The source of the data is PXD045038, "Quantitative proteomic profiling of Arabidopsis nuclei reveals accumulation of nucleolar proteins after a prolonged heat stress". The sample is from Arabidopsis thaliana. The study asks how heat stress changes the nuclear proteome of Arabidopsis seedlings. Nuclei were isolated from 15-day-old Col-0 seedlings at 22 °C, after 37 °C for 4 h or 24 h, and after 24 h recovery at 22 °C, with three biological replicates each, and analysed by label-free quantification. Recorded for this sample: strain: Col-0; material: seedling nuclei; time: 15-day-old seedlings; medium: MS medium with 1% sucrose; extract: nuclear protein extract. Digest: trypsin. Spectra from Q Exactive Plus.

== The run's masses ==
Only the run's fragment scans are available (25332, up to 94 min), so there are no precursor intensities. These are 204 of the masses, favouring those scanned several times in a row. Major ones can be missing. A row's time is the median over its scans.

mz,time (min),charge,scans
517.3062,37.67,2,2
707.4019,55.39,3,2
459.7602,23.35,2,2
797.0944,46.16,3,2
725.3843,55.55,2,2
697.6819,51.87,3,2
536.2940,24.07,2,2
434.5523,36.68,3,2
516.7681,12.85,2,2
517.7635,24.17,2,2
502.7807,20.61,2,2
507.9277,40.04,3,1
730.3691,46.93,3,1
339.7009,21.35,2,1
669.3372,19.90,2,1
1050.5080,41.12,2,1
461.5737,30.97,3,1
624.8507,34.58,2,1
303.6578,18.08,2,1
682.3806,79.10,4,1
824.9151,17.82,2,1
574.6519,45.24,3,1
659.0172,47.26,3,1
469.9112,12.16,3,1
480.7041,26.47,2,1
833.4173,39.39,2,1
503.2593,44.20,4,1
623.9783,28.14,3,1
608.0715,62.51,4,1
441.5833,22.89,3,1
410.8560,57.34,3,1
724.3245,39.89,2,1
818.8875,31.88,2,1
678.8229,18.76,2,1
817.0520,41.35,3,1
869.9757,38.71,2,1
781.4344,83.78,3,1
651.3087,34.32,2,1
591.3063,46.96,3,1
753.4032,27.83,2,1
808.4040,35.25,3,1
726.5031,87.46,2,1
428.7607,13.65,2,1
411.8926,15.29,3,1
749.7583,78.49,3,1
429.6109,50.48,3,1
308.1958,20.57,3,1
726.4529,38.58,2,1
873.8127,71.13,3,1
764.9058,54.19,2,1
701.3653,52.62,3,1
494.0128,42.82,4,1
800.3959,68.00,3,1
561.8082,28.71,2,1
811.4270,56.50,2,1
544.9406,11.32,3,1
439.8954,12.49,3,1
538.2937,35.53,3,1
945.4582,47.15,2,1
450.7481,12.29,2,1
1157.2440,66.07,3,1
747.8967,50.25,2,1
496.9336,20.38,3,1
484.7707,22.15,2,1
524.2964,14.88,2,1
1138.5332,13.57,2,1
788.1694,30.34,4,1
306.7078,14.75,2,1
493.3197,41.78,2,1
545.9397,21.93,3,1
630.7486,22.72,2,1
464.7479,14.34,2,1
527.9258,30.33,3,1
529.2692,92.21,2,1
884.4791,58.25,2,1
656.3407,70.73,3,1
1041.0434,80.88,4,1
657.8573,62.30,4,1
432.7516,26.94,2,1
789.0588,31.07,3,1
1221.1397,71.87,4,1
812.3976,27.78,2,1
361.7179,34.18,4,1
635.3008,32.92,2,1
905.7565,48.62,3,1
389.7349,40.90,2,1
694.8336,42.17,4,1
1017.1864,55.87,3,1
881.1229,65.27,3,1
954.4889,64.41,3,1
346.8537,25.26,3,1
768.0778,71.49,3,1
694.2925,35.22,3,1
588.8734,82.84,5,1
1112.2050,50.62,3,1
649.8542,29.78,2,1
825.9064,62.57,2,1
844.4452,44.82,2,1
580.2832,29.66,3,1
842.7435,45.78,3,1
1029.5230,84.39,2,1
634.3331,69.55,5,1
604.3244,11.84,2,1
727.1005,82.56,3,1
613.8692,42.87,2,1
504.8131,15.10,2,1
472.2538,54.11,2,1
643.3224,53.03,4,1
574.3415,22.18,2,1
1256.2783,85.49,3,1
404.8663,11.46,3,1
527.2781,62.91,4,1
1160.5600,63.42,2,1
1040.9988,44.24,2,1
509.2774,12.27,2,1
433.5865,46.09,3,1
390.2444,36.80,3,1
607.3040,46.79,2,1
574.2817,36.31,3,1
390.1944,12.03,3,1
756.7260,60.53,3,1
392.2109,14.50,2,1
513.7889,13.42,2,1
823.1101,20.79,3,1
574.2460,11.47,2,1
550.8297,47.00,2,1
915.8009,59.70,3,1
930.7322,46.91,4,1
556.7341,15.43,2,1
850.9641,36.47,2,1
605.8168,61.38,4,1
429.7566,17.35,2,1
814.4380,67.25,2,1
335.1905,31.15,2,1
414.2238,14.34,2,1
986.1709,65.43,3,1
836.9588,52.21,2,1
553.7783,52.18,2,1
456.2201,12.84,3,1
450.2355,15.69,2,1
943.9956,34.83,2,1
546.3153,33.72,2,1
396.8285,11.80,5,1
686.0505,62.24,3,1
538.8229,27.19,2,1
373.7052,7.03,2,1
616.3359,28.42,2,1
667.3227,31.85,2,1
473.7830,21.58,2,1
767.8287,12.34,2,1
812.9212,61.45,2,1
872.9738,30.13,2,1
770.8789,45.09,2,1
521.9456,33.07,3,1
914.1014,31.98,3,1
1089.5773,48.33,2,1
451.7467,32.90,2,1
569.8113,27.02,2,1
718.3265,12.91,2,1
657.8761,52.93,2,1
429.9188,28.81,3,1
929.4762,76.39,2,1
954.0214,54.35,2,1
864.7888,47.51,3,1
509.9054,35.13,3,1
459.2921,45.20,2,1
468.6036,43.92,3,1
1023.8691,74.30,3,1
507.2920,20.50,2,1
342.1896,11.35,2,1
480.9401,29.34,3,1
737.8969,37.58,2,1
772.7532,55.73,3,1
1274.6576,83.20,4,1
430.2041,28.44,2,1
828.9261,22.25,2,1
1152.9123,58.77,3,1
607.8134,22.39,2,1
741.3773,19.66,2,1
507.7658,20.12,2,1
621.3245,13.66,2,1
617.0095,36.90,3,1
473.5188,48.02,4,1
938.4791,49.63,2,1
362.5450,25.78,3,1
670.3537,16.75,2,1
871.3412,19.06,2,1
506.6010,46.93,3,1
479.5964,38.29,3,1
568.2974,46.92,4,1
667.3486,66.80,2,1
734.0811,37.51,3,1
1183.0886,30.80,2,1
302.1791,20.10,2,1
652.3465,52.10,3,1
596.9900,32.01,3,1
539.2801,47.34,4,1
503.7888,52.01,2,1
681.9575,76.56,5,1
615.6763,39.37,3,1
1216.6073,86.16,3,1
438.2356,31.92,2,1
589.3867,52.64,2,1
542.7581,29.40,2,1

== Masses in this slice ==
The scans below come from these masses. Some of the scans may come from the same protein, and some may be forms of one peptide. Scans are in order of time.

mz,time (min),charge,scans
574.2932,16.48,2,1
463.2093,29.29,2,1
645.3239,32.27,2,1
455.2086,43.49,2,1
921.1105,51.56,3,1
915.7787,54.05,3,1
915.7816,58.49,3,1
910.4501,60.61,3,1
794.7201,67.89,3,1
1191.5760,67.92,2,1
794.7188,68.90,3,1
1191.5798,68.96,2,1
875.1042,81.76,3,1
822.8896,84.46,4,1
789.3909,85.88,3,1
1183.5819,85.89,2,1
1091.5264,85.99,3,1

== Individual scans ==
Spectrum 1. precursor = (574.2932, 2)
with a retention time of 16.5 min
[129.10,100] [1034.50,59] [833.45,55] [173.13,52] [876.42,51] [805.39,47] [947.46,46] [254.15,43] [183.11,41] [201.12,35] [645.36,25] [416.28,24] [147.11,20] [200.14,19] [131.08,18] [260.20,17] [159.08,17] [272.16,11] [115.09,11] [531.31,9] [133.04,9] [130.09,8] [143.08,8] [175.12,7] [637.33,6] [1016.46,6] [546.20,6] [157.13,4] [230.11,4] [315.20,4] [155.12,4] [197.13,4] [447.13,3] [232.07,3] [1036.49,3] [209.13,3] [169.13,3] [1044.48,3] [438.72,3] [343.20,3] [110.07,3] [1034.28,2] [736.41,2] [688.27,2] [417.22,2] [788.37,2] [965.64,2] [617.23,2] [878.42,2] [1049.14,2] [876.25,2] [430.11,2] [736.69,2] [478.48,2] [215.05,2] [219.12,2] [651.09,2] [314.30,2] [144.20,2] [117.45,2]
Plausible peptides:
1) ISAAC(cam)NDGVLK, probability 99%
Source protein: 17.7 kDa class II heat shock protein (HSP17.7, O81822)
Identified fragments: 147.11 (y1), 260.20 (y2), 416.28 (y4), 531.31 (y5), 645.36 (y6), 876.42 (y8), 947.46 (y9), 1034.50 (y10), 201.12 (b2), 272.16 (b3), 343.20 (b4), 129.10 (y1-18), 130.09 (y1-17), 183.11 (b2-18), 254.15 (b3-18), 173.13 (a2), 115.09 (internal AA-28), 131.08 (internal SA-28), 143.08 (internal AA), 159.08 (internal SA), 230.11 (internal SAA), 232.07 (internal AC(cam)), 447.13 (internal C(cam)NDG), 133.04 (Imm-C(cam))

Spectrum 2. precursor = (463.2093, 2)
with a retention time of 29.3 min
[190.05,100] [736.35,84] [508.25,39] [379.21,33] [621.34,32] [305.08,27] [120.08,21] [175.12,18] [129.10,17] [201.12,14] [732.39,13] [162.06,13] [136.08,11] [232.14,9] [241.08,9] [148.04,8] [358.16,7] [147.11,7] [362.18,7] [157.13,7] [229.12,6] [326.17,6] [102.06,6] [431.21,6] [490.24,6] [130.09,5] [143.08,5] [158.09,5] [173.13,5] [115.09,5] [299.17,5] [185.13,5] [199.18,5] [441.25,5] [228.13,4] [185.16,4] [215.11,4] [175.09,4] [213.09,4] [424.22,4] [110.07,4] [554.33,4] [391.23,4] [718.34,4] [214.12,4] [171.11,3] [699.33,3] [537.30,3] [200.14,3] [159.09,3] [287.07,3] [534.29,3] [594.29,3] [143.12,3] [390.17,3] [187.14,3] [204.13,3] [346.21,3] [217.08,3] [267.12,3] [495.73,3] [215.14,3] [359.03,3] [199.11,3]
Plausible peptides:
1) (ac)-M(ox)DLEFGR, probability 99%
Source protein: 17.7 kDa class II heat shock protein (HSP17.7, O81822)
Identified fragments: 175.12 (y1), 232.14 (y2), 379.21 (y3), 508.25 (y4), 621.34 (y5), 736.35 (y6), 190.05 (b1), 305.08 (b2), 158.09 (y1-17), 215.11 (y2-17), 362.18 (y3-17), 490.24 (y4-18), 718.34 (y6-18), 241.08 (b2-64), 287.07 (b2-18), 162.06 (a1), 390.17 (a3), 431.21 (precursor-64^2+), 201.12 (internal DL-28), 229.12 (internal DL), 358.16 (internal DLE), 102.06 (Imm-E), 120.08 (Imm-F)

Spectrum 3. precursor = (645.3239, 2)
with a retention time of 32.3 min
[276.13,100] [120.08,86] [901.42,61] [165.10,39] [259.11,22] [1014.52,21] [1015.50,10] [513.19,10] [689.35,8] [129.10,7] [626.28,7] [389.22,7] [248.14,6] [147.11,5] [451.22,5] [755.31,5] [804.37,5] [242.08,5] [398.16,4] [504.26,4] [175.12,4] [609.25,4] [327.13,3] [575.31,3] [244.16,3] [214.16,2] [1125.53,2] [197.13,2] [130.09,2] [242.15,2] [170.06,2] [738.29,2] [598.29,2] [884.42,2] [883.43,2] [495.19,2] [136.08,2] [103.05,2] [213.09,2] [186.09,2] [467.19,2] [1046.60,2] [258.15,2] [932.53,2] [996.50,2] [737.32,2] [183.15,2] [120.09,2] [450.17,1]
Plausible peptides:
1) FQLPDNADLEK, probability 99%
Source protein: 17.7 kDa class II heat shock protein (HSP17.7, O81822)
Identified fragments: 147.11 (y1), 504.26 (y4), 575.31 (y5), 689.35 (y6), 804.37 (y7), 451.22 (y8^2+), 1014.52 (y9), 276.13 (b2), 389.22 (b3), 901.42 (b8), 129.10 (y1-18), 130.09 (y1-17), 258.15 (y2-18), 883.43 (y8-18), 996.50 (y9-18), 259.11 (b2-17), 1125.53 (b10-18), 248.14 (a2), 213.09 (internal PD), 214.16 (internal QL-28), 242.15 (internal QL), 327.13 (internal PDN), 626.28 (internal PDNADL), 120.08 (Imm-F), 884.42 (y8-18 iso1)

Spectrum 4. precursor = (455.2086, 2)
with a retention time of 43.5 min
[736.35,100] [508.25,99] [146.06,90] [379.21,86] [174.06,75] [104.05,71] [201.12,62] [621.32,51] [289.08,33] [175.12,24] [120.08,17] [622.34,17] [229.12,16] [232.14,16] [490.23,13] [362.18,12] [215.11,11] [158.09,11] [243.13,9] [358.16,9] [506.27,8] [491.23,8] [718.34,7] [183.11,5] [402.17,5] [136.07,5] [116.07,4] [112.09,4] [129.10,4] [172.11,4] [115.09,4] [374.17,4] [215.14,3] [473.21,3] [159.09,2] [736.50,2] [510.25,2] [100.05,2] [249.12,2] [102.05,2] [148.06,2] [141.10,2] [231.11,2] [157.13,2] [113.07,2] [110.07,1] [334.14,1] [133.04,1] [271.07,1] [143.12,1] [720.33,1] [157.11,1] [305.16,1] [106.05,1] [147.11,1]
Compared with scan 2, this peptide measures about 16.00 Da lighter. Shared peaks include that scan's y1, y2, y3, y4 and y6. Shifted by that mass: scan 2's b1 to 174.06, b2 to 289.08.
Plausible peptides:
1) (ac)-MDLEFGR, probability 99%
Source protein: 17.7 kDa class II heat shock protein (HSP17.7, O81822)
Identified fragments: 175.12 (y1), 232.14 (y2), 379.21 (y3), 508.25 (y4), 621.32 (y5), 736.35 (y6), 174.06 (b1), 289.08 (b2), 402.17 (b3), 157.11 (y1-18), 158.09 (y1-17), 215.11 (y2-17), 362.18 (y3-17), 490.23 (y4-18), 491.23 (y4-17), 718.34 (y6-18), 271.07 (b2-18), 146.06 (a1), 374.17 (a3), 201.12 (internal DL-28), 215.14 (internal LE-28), 229.12 (internal DL), 243.13 (internal LE), 334.14 (internal EFG), 358.16 (internal DLE), 102.05 (Imm-E), 104.05 (Imm-M), 112.09 (Imm-R-17), 120.08 (Imm-F)

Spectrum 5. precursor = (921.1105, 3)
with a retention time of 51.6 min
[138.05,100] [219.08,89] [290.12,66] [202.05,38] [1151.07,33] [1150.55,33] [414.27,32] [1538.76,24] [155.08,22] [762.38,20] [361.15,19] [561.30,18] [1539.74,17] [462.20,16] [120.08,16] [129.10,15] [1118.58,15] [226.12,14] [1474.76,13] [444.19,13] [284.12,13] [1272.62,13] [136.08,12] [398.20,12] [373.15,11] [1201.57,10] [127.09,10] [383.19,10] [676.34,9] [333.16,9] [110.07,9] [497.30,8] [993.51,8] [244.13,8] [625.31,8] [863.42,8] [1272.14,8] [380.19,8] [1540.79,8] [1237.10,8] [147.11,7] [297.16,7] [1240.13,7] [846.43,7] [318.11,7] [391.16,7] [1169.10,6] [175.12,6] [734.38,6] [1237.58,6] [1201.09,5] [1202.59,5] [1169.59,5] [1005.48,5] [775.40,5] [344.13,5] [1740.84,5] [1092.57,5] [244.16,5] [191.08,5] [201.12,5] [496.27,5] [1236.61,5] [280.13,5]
Plausible peptides:
1) AM(ox)AATPADVIEHPDAYVFAVDM(ox)PGIK, probability 99%
Source protein: 17.7 kDa class II heat shock protein (HSP17.7, O81822)
Identified fragments: 147.11 (y1), 414.27 (y4), 561.30 (y5), 676.34 (y6), 775.40 (y7), 846.43 (y8), 993.51 (y9), 1092.57 (y10), 1538.76 (y14), 1150.55 (y21^2+), 1201.09 (y22^2+), 1236.61 (y23^2+), 1272.14 (y24^2+), 219.08 (b2), 290.12 (b3), 361.15 (b4), 462.20 (b5), 129.10 (y1-18), 497.30 (y5-64), 1474.76 (y14-64), 1240.13 (y24-64^2+), 155.08 (b2-64), 226.12 (b3-64), 297.16 (b4-64), 398.20 (b5-64), 444.19 (b5-18), 191.08 (a2), 333.16 (a4), 244.13 (internal AAT), 284.12 (internal PAD), 380.19 (internal IEH), 383.19 (internal PADV), 496.27 (internal PADVI), 110.07 (Imm-H), 120.08 (Imm-F), 136.08 (Imm-Y)

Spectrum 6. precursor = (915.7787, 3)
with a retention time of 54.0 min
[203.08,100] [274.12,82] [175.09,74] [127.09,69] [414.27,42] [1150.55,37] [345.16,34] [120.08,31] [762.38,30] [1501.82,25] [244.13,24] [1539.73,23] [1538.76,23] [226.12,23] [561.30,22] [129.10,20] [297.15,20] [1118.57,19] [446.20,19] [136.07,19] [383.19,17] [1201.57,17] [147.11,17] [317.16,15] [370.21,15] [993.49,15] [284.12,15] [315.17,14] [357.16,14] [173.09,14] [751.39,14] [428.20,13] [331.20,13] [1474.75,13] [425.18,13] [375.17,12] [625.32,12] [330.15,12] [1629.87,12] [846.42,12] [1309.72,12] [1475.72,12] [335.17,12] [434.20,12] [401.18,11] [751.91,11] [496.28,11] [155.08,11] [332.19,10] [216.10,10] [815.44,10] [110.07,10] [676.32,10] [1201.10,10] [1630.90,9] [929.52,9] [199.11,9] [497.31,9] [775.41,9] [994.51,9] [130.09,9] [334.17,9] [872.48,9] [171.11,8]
Compared with scan 5, the neutral mass is about 16.00 Da lighter. Recurring here: that scan's y5, y6, y7, y8, y9, y14, y21^2+ and y22^2+. Shifted by that mass: scan 5's b2 to 203.08, b3 to 274.12, b4 to 345.16, b5 to 446.20.
Plausible peptides:
1) AMAATPADVIEHPDAYVFAVDM(ox)PGIK, probability 90%
Source protein: 17.7 kDa class II heat shock protein (HSP17.7, O81822)
Identified fragments: 147.11 (y1), 414.27 (y4), 561.30 (y5), 676.32 (y6), 775.41 (y7), 846.42 (y8), 993.49 (y9), 1538.76 (y14), 1150.55 (y21^2+), 1201.10 (y22^2+), 203.08 (b2), 274.12 (b3), 345.16 (b4), 446.20 (b5), 129.10 (y1-18), 130.09 (y1-17), 1474.75 (y14-64), 428.20 (b5-18), 175.09 (a2), 317.16 (a4), 127.09 (internal PG-28), 155.08 (internal PG), 171.11 (internal AV), 173.09 (internal AT), 199.11 (internal TP), 226.12 (internal AAT-18), 244.13 (internal AAT), 284.12 (internal PAD), 334.17 (internal AYV), 375.17 (internal MAAT), 383.19 (internal PADV), 110.07 (Imm-H), 120.08 (Imm-F), 136.07 (Imm-Y)

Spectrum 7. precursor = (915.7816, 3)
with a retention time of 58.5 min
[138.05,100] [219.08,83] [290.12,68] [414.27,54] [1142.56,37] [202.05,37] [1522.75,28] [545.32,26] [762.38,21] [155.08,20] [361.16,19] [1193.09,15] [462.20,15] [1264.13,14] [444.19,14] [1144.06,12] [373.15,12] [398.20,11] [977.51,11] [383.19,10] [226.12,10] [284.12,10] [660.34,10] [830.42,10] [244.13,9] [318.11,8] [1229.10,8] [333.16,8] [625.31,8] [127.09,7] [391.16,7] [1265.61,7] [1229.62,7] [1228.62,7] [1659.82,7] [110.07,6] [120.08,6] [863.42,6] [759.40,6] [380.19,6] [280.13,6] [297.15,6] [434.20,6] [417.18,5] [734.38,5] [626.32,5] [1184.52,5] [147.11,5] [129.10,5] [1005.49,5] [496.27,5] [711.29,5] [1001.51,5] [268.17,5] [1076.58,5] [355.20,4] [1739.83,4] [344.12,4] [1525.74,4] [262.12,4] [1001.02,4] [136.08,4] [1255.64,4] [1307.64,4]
Relative to scan 5, the neutral mass is about 15.99 Da lighter. Shared peaks include scan 5's b2, b3, b4, b5, y1 and y4. Shifted by that mass: that scan's y5 to 545.32, y6 to 660.34, y9 to 977.51, y10 to 1076.58, y14 to 1522.75.
Plausible peptides:
1) AM(ox)AATPADVIEHPDAYVFAVDMPGIK, probability 99%
Source protein: 17.7 kDa class II heat shock protein (HSP17.7, O81822)
Identified fragments: 147.11 (y1), 414.27 (y4), 545.32 (y5), 660.34 (y6), 759.40 (y7), 977.51 (y9), 1076.58 (y10), 1522.75 (y14), 1659.82 (y15), 830.42 (y15^2+), 1001.02 (y18^2+), 1142.56 (y21^2+), 1193.09 (y22^2+), 1228.62 (y23^2+), 1264.13 (y24^2+), 219.08 (b2), 290.12 (b3), 361.16 (b4), 462.20 (b5), 129.10 (y1-18), 1255.64 (y24-17^2+), 155.08 (b2-64), 226.12 (b3-64), 297.15 (b4-64), 398.20 (b5-64), 444.19 (b5-18), 262.12 (a3), 333.16 (a4), 434.20 (a5), 244.13 (internal AAT), 268.17 (internal PGI), 284.12 (internal PAD), 344.12 (internal DMP), 380.19 (internal IEH), 383.19 (internal PADV), 417.18 (internal AVDM), 496.27 (internal PADVI), 110.07 (Imm-H), 120.08 (Imm-F), 136.08 (Imm-Y)

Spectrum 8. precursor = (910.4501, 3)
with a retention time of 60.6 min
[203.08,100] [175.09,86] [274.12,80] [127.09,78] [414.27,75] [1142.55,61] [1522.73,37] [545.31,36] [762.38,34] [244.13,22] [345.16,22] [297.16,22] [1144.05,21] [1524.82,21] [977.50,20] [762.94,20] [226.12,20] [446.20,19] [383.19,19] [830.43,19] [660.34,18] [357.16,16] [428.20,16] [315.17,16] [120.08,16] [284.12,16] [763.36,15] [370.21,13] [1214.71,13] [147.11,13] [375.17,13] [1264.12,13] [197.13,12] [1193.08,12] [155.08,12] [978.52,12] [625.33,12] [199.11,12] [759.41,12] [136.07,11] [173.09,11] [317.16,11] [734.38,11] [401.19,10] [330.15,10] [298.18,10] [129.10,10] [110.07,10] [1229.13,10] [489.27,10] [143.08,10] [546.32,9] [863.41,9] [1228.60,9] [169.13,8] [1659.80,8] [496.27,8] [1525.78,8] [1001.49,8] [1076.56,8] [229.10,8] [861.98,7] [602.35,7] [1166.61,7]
Relative to scan 6, the neutral mass is about 15.99 Da lighter. The peaks in common include that scan's b2, b3, b4, b5, y1 and y4. Shifted by that mass: scan 6's y5 to 545.31, y6 to 660.34, y7 to 759.41, y8 to 830.43, y9 to 977.50.
Plausible peptides:
1) AMAATPADVIEHPDAYVFAVDMPGIK, probability 99%
Source protein: 17.7 kDa class II heat shock protein (HSP17.7, O81822)
Identified fragments: 147.11 (y1), 414.27 (y4), 545.31 (y5), 660.34 (y6), 759.41 (y7), 830.43 (y8), 977.50 (y9), 1076.56 (y10), 1522.73 (y14), 1659.80 (y15), 1142.55 (y21^2+), 1193.08 (y22^2+), 1228.60 (y23^2+), 1264.12 (y24^2+), 203.08 (b2), 274.12 (b3), 345.16 (b4), 446.20 (b5), 129.10 (y1-18), 428.20 (b5-18), 175.09 (a2), 317.16 (a4), 127.09 (internal PG-28), 143.08 (internal AA), 155.08 (internal PG), 173.09 (internal AT), 199.11 (internal TP), 226.12 (internal AAT-18), 229.10 (internal MP), 244.13 (internal AAT), 284.12 (internal PAD), 383.19 (internal PADV), 496.27 (internal PADVI), 110.07 (Imm-H), 120.08 (Imm-F), 136.07 (Imm-Y)

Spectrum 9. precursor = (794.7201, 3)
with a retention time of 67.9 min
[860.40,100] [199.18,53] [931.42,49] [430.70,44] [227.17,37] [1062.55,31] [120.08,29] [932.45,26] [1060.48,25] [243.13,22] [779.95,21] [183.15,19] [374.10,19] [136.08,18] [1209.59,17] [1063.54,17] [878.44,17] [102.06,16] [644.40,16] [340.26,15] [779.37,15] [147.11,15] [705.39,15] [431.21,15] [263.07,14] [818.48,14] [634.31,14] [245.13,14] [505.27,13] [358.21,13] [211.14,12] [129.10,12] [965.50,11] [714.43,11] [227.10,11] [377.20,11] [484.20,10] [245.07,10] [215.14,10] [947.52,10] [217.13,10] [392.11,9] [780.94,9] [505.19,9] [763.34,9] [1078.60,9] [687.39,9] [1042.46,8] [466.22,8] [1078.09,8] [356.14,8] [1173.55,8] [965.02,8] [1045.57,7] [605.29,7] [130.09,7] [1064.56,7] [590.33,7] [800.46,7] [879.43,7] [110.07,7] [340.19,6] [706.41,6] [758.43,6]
Plausible peptides:
1) FPIFSILEDM(ox)LEAPEEQTEK, probability 99%
Source protein: 17.7 kDa class II heat shock protein (HSP17.7, O81822)
Identified fragments: 147.11 (y1), 377.20 (y3), 505.27 (y4), 634.31 (y5), 763.34 (y6), 860.40 (y7), 430.70 (y7^2+), 931.42 (y8), 466.22 (y8^2+), 1060.48 (y9), 1173.55 (y10), 245.13 (b2), 358.21 (b3), 705.39 (b6), 818.48 (b7), 947.52 (b8), 1062.55 (b9), 1209.59 (b10), 129.10 (y1-18), 130.09 (y1-17), 1042.46 (y9-18), 687.39 (b6-18), 800.46 (b7-18), 217.13 (a2), 183.15 (internal PI-28), 199.18 (internal IL-28), 211.14 (internal PI), 215.14 (internal LE-28), 227.10 (internal PE), 227.17 (internal IL), 243.13 (internal LE), 245.07 (internal ED), 263.07 (internal DM(ox)), 356.14 (internal PEE), 374.10 (internal EDM(ox)-18), 392.11 (internal EDM(ox)), 505.19 (internal LEDM(ox)), 102.06 (Imm-E), 120.08 (Imm-F)

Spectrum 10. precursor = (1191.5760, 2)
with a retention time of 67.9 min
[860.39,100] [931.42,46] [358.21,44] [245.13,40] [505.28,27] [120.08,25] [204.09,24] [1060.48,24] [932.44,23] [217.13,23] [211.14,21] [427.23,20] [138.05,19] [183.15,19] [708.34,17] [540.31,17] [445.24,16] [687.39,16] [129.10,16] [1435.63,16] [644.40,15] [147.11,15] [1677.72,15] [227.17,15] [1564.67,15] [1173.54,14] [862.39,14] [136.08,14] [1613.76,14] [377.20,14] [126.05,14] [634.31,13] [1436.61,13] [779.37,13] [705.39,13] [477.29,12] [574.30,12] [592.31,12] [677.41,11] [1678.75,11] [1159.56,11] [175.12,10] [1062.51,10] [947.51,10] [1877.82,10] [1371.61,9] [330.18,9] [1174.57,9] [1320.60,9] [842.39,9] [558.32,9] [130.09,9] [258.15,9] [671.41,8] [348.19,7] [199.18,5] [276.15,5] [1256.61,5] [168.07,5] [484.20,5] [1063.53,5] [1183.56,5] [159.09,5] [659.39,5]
Same neutral mass as scan 9, in a different charge state and at about the same time. Shared peaks include scan 9's b8, y1, y3, y5, y7, y8, y9 and y10.
Plausible peptides:
1) FPIFSILEDM(ox)LEAPEEQTEK, probability 99%
Source protein: 17.7 kDa class II heat shock protein (HSP17.7, O81822)
Identified fragments: 147.11 (y1), 276.15 (y2), 377.20 (y3), 634.31 (y5), 860.39 (y7), 931.42 (y8), 1060.48 (y9), 1173.54 (y10), 1320.60 (y11), 1435.63 (y12), 1564.67 (y13), 1677.72 (y14), 1877.82 (y16), 245.13 (b2), 358.21 (b3), 505.28 (b4), 592.31 (b5), 705.39 (b6), 947.51 (b8), 129.10 (y1-18), 130.09 (y1-17), 258.15 (y2-18), 842.39 (y7-18), 574.30 (b5-18), 687.39 (b6-18), 217.13 (a2), 183.15 (internal PI-28), 199.18 (internal IL-28), 211.14 (internal PI), 227.17 (internal IL), 330.18 (internal IFS-18), 348.19 (internal IFS), 445.24 (internal PIFS), 484.20 (internal PEEQ), 558.32 (internal PIFSI), 671.41 (internal PIFSIL), 120.08 (Imm-F)

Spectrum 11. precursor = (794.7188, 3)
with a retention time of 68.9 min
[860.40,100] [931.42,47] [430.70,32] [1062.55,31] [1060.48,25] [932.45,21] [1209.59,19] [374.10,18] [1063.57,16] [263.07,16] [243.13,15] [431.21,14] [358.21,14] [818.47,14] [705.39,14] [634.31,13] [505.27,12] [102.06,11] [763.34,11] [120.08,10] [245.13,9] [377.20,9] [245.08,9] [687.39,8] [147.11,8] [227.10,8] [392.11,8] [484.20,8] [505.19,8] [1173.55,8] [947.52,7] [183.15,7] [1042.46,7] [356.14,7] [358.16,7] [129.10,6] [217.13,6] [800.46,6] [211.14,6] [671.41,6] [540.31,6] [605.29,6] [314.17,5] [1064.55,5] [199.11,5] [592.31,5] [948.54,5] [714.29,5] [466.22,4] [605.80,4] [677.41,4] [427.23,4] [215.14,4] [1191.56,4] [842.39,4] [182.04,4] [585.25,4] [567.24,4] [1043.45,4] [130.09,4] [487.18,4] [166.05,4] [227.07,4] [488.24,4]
Same neutral mass as scan 10, in a different charge state. Shared peaks include scan 10's b8, y1, y3, y5, y7, y8, y9 and y10.
Plausible peptides:
1) FPIFSILEDM(ox)LEAPEEQTEK, probability 99%
Source protein: 17.7 kDa class II heat shock protein (HSP17.7, O81822)
Identified fragments: 147.11 (y1), 377.20 (y3), 505.27 (y4), 634.31 (y5), 763.34 (y6), 860.40 (y7), 430.70 (y7^2+), 931.42 (y8), 466.22 (y8^2+), 1060.48 (y9), 1173.55 (y10), 245.13 (b2), 358.21 (b3), 592.31 (b5), 705.39 (b6), 818.47 (b7), 947.52 (b8), 1062.55 (b9), 1209.59 (b10), 129.10 (y1-18), 130.09 (y1-17), 488.24 (y4-17), 842.39 (y7-18), 1042.46 (y9-18), 1043.45 (y9-17), 687.39 (b6-18), 800.46 (b7-18), 1191.56 (b10-18), 217.13 (a2), 183.15 (internal PI-28), 199.11 (internal PE-28), 211.14 (internal PI), 215.14 (internal LE-28), 227.07 (internal ED-18), 227.10 (internal PE), 243.13 (internal LE), 245.08 (internal ED), 263.07 (internal DM(ox)), 314.17 (internal LEA), 356.14 (internal PEE), 358.16 (internal LED), 374.10 (internal EDM(ox)-18), 392.11 (internal EDM(ox)), 505.19 (internal LEDM(ox)), 585.25 (internal PEEQT), 671.41 (internal PIFSIL), 102.06 (Imm-E), 120.08 (Imm-F)

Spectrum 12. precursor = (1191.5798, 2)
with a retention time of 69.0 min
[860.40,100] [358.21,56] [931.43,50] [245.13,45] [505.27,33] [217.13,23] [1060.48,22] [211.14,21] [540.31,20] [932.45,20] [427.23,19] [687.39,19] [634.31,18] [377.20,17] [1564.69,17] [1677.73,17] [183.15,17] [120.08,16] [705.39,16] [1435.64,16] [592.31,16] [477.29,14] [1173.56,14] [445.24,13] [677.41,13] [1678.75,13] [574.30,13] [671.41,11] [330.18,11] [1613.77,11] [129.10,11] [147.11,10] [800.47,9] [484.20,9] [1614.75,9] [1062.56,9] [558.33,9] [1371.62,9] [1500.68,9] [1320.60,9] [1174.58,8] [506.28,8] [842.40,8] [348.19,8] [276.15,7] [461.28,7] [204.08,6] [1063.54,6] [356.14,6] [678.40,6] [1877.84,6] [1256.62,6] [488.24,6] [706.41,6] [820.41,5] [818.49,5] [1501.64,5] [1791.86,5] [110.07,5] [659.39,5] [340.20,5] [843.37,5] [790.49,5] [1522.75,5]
The same neutral mass as scan 9, at another charge. The peaks in common include that scan's y1, y3, y4, y5, y7, y8, y9 and y10.
Plausible peptides:
1) FPIFSILEDM(ox)LEAPEEQTEK, probability 99%
Source protein: 17.7 kDa class II heat shock protein (HSP17.7, O81822)
Identified fragments: 147.11 (y1), 276.15 (y2), 377.20 (y3), 505.27 (y4), 634.31 (y5), 860.40 (y7), 931.43 (y8), 1060.48 (y9), 1173.56 (y10), 1320.60 (y11), 1435.64 (y12), 1564.69 (y13), 1677.73 (y14), 1877.84 (y16), 245.13 (b2), 358.21 (b3), 592.31 (b5), 705.39 (b6), 818.49 (b7), 1062.56 (b9), 1522.75 (b13), 129.10 (y1-18), 488.24 (y4-17), 842.40 (y7-18), 843.37 (y7-17), 1371.62 (y12-64), 340.20 (b3-18), 574.30 (b5-18), 687.39 (b6-18), 800.47 (b7-18), 217.13 (a2), 790.49 (a7), 183.15 (internal PI-28), 211.14 (internal PI), 330.18 (internal IFS-18), 348.19 (internal IFS), 356.14 (internal PEE), 445.24 (internal PIFS), 461.28 (internal IFSI), 484.20 (internal PEEQ), 558.33 (internal PIFSI), 671.41 (internal PIFSIL), 120.08 (Imm-F)

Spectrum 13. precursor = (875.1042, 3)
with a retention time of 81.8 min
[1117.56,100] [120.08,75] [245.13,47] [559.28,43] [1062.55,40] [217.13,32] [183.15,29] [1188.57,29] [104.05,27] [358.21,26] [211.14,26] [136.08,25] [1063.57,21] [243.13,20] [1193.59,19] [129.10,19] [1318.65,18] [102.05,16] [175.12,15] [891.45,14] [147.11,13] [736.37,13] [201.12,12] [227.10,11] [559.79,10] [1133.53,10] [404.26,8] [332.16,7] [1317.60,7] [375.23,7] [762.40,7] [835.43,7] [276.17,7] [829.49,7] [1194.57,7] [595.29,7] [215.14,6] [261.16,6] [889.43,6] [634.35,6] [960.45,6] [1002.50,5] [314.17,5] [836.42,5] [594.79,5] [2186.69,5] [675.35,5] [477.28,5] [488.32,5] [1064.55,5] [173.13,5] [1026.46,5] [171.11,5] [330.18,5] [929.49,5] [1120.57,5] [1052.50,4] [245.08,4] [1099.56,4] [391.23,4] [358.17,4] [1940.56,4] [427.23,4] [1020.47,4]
Against scan 12, the neutral mass is about 241.15 Da heavier. Shared peaks include scan 12's b2, b3 and b9.
Plausible peptides:
1) FPIFSILEDMLEAPEEQTEKTR, probability 99%
Source protein: 17.7 kDa class II heat shock protein (HSP17.7, O81822)
Identified fragments: 175.12 (y1), 276.17 (y2), 404.26 (y3), 634.35 (y5), 762.40 (y6), 891.45 (y7), 1117.56 (y9), 559.28 (y9^2+), 1188.57 (y10), 594.79 (y10^2+), 1317.60 (y11), 1133.53 (y19^2+), 245.13 (b2), 358.21 (b3), 1062.55 (b9), 1193.59 (b10), 1002.50 (y8-18), 1099.56 (y9-18), 217.13 (a2), 173.13 (internal SI-28), 183.15 (internal PI-28), 201.12 (internal SI), 211.14 (internal PI), 215.14 (internal LE-28), 227.10 (internal PE), 243.13 (internal LE), 245.08 (internal ED), 261.16 (internal IF), 314.17 (internal LEA), 102.05 (Imm-E), 104.05 (Imm-M), 120.08 (Imm-F)

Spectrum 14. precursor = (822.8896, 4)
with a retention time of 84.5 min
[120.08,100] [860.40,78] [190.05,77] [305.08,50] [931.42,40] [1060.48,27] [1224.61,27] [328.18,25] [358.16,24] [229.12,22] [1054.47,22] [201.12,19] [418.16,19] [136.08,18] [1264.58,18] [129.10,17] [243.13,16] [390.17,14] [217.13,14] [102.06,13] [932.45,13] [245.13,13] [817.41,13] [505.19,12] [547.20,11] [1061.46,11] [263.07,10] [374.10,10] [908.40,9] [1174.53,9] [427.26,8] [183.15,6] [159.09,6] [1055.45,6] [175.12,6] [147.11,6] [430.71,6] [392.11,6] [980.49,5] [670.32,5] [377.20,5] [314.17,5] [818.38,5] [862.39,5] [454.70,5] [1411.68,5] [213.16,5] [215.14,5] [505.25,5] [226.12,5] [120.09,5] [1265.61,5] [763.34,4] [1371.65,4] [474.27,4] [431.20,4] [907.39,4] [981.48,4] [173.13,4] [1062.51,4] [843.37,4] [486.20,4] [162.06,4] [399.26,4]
Relative to scan 12, this peptide measures about 906.38 Da heavier. The peaks in common include scan 12's y1, y3, y4, y7, y8 and y9. Shifted by that mass: that scan's b3 to 1264.58 (b10 here).
Plausible peptides:
1) (ac)-M(ox)DLEFGRFPIFSILEDM(ox)LEAPEEQTEK, probability 99%
Source protein: 17.7 kDa class II heat shock protein (HSP17.7, O81822)
Identified fragments: 147.11 (y1), 377.20 (y3), 505.25 (y4), 763.34 (y6), 860.40 (y7), 430.71 (y7^2+), 931.42 (y8), 1060.48 (y9), 1371.65 (y23^2+), 190.05 (b1), 305.08 (b2), 418.16 (b3), 547.20 (b4), 907.39 (b7), 1054.47 (b8), 1264.58 (b10), 1411.68 (b11), 129.10 (y1-18), 843.37 (y7-17), 162.06 (a1), 390.17 (a3), 818.38 (precursor-18^4+), 173.13 (internal SI-28), 201.12 (internal SI), 215.14 (internal LE-28), 217.13 (internal FP-28), 229.12 (internal DL), 243.13 (internal LE), 245.13 (internal FP), 263.07 (internal DM(ox)), 314.17 (internal LEA), 358.16 (internal DLE), 374.10 (internal EDM(ox)-18), 392.11 (internal EDM(ox)), 505.19 (internal LEDM(ox)), 102.06 (Imm-E), 120.08 (Imm-F)

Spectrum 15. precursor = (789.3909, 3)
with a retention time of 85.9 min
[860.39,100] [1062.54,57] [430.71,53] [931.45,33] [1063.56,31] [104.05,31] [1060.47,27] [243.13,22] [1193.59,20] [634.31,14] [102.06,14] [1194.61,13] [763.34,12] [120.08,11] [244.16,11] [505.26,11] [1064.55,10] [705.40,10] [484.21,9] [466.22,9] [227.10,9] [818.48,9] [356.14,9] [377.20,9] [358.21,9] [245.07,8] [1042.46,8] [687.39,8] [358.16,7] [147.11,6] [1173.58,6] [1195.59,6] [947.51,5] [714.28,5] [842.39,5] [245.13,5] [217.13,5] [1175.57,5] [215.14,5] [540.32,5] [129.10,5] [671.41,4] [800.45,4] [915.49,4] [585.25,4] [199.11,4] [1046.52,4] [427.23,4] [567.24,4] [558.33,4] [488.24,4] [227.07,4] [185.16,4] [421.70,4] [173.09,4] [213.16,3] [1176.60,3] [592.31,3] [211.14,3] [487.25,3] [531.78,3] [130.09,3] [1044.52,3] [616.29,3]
Relative to scan 11, this peptide measures about 15.98 Da lighter. Shared peaks include that scan's y3, y4, y5, y6, y7, y7^2+, y8^2+ and y9. Moved by the same mass: that scan's b10 to 1193.59.
Plausible peptides:
1) FPIFSILEDMLEAPEEQTEK, probability 99%
Source protein: 17.7 kDa class II heat shock protein (HSP17.7, O81822)
Identified fragments: 147.11 (y1), 377.20 (y3), 505.26 (y4), 634.31 (y5), 763.34 (y6), 860.39 (y7), 430.71 (y7^2+), 931.45 (y8), 466.22 (y8^2+), 1060.47 (y9), 1173.58 (y10), 245.13 (b2), 358.21 (b3), 592.31 (b5), 705.40 (b6), 818.48 (b7), 947.51 (b8), 1062.54 (b9), 1193.59 (b10), 129.10 (y1-18), 130.09 (y1-17), 487.25 (y4-18), 488.24 (y4-17), 616.29 (y5-18), 842.39 (y7-18), 421.70 (y7-18^2+), 1042.46 (y9-18), 687.39 (b6-18), 1175.57 (b10-18), 217.13 (a2), 199.11 (internal PE-28), 211.14 (internal PI), 215.14 (internal LE-28), 227.07 (internal ED-18), 227.10 (internal PE), 243.13 (internal LE), 245.07 (internal ED), 356.14 (internal PEE), 358.16 (internal LED), 484.21 (internal PEEQ), 558.33 (internal PIFSI), 585.25 (internal PEEQT), 671.41 (internal PIFSIL), 102.06 (Imm-E), 104.05 (Imm-M), 120.08 (Imm-F)

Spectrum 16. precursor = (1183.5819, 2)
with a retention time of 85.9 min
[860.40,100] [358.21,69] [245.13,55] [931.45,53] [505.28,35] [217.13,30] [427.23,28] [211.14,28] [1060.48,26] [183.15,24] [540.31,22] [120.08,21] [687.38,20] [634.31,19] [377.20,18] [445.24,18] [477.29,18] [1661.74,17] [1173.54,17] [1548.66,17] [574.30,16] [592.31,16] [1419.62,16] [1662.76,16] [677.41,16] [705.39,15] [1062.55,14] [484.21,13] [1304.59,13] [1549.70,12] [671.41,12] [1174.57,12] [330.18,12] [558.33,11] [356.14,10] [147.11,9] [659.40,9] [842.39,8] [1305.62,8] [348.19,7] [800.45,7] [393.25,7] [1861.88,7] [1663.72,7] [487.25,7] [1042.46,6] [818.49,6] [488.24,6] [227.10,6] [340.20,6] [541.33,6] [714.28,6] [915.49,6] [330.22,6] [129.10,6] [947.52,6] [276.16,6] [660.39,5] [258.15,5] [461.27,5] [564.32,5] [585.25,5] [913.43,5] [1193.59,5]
The same neutral mass as scan 15, in a different charge state and at about the same time. Shared peaks include scan 15's b9, b10, y1, y3, y5, y7, y8 and y9.
Plausible peptides:
1) FPIFSILEDMLEAPEEQTEK, probability 99%
Source protein: 17.7 kDa class II heat shock protein (HSP17.7, O81822)
Identified fragments: 147.11 (y1), 276.16 (y2), 377.20 (y3), 634.31 (y5), 860.40 (y7), 931.45 (y8), 1060.48 (y9), 1173.54 (y10), 1304.59 (y11), 1419.62 (y12), 1548.66 (y13), 1661.74 (y14), 245.13 (b2), 358.21 (b3), 505.28 (b4), 592.31 (b5), 705.39 (b6), 818.49 (b7), 947.52 (b8), 1062.55 (b9), 1193.59 (b10), 1861.88 (b16), 129.10 (y1-18), 258.15 (y2-18), 487.25 (y4-18), 488.24 (y4-17), 842.39 (y7-18), 913.43 (y8-18), 1042.46 (y9-18), 340.20 (b3-18), 574.30 (b5-18), 687.38 (b6-18), 800.45 (b7-18), 217.13 (a2), 330.22 (a3), 564.32 (a5), 1174.57 (precursor-18^2+), 183.15 (internal PI-28), 211.14 (internal PI), 227.10 (internal PE), 330.18 (internal IFS-18), 348.19 (internal IFS), 356.14 (internal PEE), 445.24 (internal PIFS), 461.27 (internal IFSI), 558.33 (internal PIFSI), 585.25 (internal PEEQT), 671.41 (internal PIFSIL), 120.08 (Imm-F)

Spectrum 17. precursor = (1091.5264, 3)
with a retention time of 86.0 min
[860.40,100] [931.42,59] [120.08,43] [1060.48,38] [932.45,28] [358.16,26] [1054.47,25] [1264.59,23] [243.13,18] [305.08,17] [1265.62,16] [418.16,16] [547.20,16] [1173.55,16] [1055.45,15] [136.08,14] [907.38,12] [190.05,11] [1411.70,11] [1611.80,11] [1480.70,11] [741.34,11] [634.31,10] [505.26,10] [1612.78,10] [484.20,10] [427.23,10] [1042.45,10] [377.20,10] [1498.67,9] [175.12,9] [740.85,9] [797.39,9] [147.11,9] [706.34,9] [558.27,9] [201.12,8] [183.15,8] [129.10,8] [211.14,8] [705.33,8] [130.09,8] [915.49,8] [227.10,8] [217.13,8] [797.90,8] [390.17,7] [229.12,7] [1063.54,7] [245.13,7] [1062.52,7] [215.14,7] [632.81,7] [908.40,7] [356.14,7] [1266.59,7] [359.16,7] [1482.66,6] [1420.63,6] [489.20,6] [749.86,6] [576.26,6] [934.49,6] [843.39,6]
Relative to scan 14, this peptide measures about 15.97 Da lighter. The peaks in common include scan 14's b10, b11, y1, y3, y4, y7, y8 and y9.
Plausible peptides:
1) (ac)-M(ox)DLEFGRFPIFSILEDMLEAPEEQTEK, probability 99%
Source protein: 17.7 kDa class II heat shock protein (HSP17.7, O81822)
Identified fragments: 147.11 (y1), 377.20 (y3), 505.26 (y4), 634.31 (y5), 860.40 (y7), 931.42 (y8), 1060.48 (y9), 1173.55 (y10), 190.05 (b1), 305.08 (b2), 418.16 (b3), 547.20 (b4), 1054.47 (b8), 576.26 (b9^2+), 1264.59 (b10), 632.81 (b10^2+), 1411.70 (b11), 706.34 (b11^2+), 1498.67 (b12), 749.86 (b12^2+), 1611.80 (b13), 129.10 (y1-18), 130.09 (y1-17), 1042.45 (y9-18), 1480.70 (b12-18), 740.85 (b12-18^2+), 741.34 (b12-17^2+), 797.39 (b13-18^2+), 390.17 (a3), 183.15 (internal PI-28), 201.12 (internal SI), 211.14 (internal PI), 215.14 (internal LE-28), 217.13 (internal ML-28), 227.10 (internal PE), 229.12 (internal DL), 243.13 (internal LE), 245.13 (internal ML), 356.14 (internal PEE), 358.16 (internal DLE), 489.20 (internal LEDM), 120.08 (Imm-F)

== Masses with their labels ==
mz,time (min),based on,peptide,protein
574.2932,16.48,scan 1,ISAAC(cam)NDGVLK,HSP17.7
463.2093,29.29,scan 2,(ac)-M(ox)DLEFGR,HSP17.7
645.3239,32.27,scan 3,FQLPDNADLEK,HSP17.7
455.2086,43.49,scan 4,(ac)-MDLEFGR,HSP17.7
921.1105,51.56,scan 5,AM(ox)AATPADVIEHPDAYVFAVDM(ox)PGIK,HSP17.7
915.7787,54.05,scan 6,AMAATPADVIEHPDAYVFAVDM(ox)PGIK,HSP17.7
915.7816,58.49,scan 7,AM(ox)AATPADVIEHPDAYVFAVDMPGIK,HSP17.7
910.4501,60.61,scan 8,AMAATPADVIEHPDAYVFAVDMPGIK,HSP17.7
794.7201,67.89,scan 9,FPIFSILEDM(ox)LEAPEEQTEK,HSP17.7
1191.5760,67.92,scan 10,FPIFSILEDM(ox)LEAPEEQTEK,HSP17.7
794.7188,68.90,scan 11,FPIFSILEDM(ox)LEAPEEQTEK,HSP17.7
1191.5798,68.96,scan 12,FPIFSILEDM(ox)LEAPEEQTEK,HSP17.7
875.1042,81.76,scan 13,FPIFSILEDMLEAPEEQTEKTR,HSP17.7
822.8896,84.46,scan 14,(ac)-M(ox)DLEFGRFPIFSILEDM(ox)LEAPEEQTEK,HSP17.7
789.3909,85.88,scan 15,FPIFSILEDMLEAPEEQTEK,HSP17.7
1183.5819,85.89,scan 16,FPIFSILEDMLEAPEEQTEK,HSP17.7
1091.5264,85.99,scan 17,(ac)-M(ox)DLEFGRFPIFSILEDMLEAPEEQTEK,HSP17.7

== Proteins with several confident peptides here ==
- Scans 1, 2, 3, 4, 5, 6, 7, 8, 9, 10, 11, 12, 13, 14, 15, 16 and 17: 7 peptides of 17.7 kDa class II heat shock protein (HSP17.7, O81822). These scans cover residues 1-29, 42-67 and 113-134 of its 156 residues.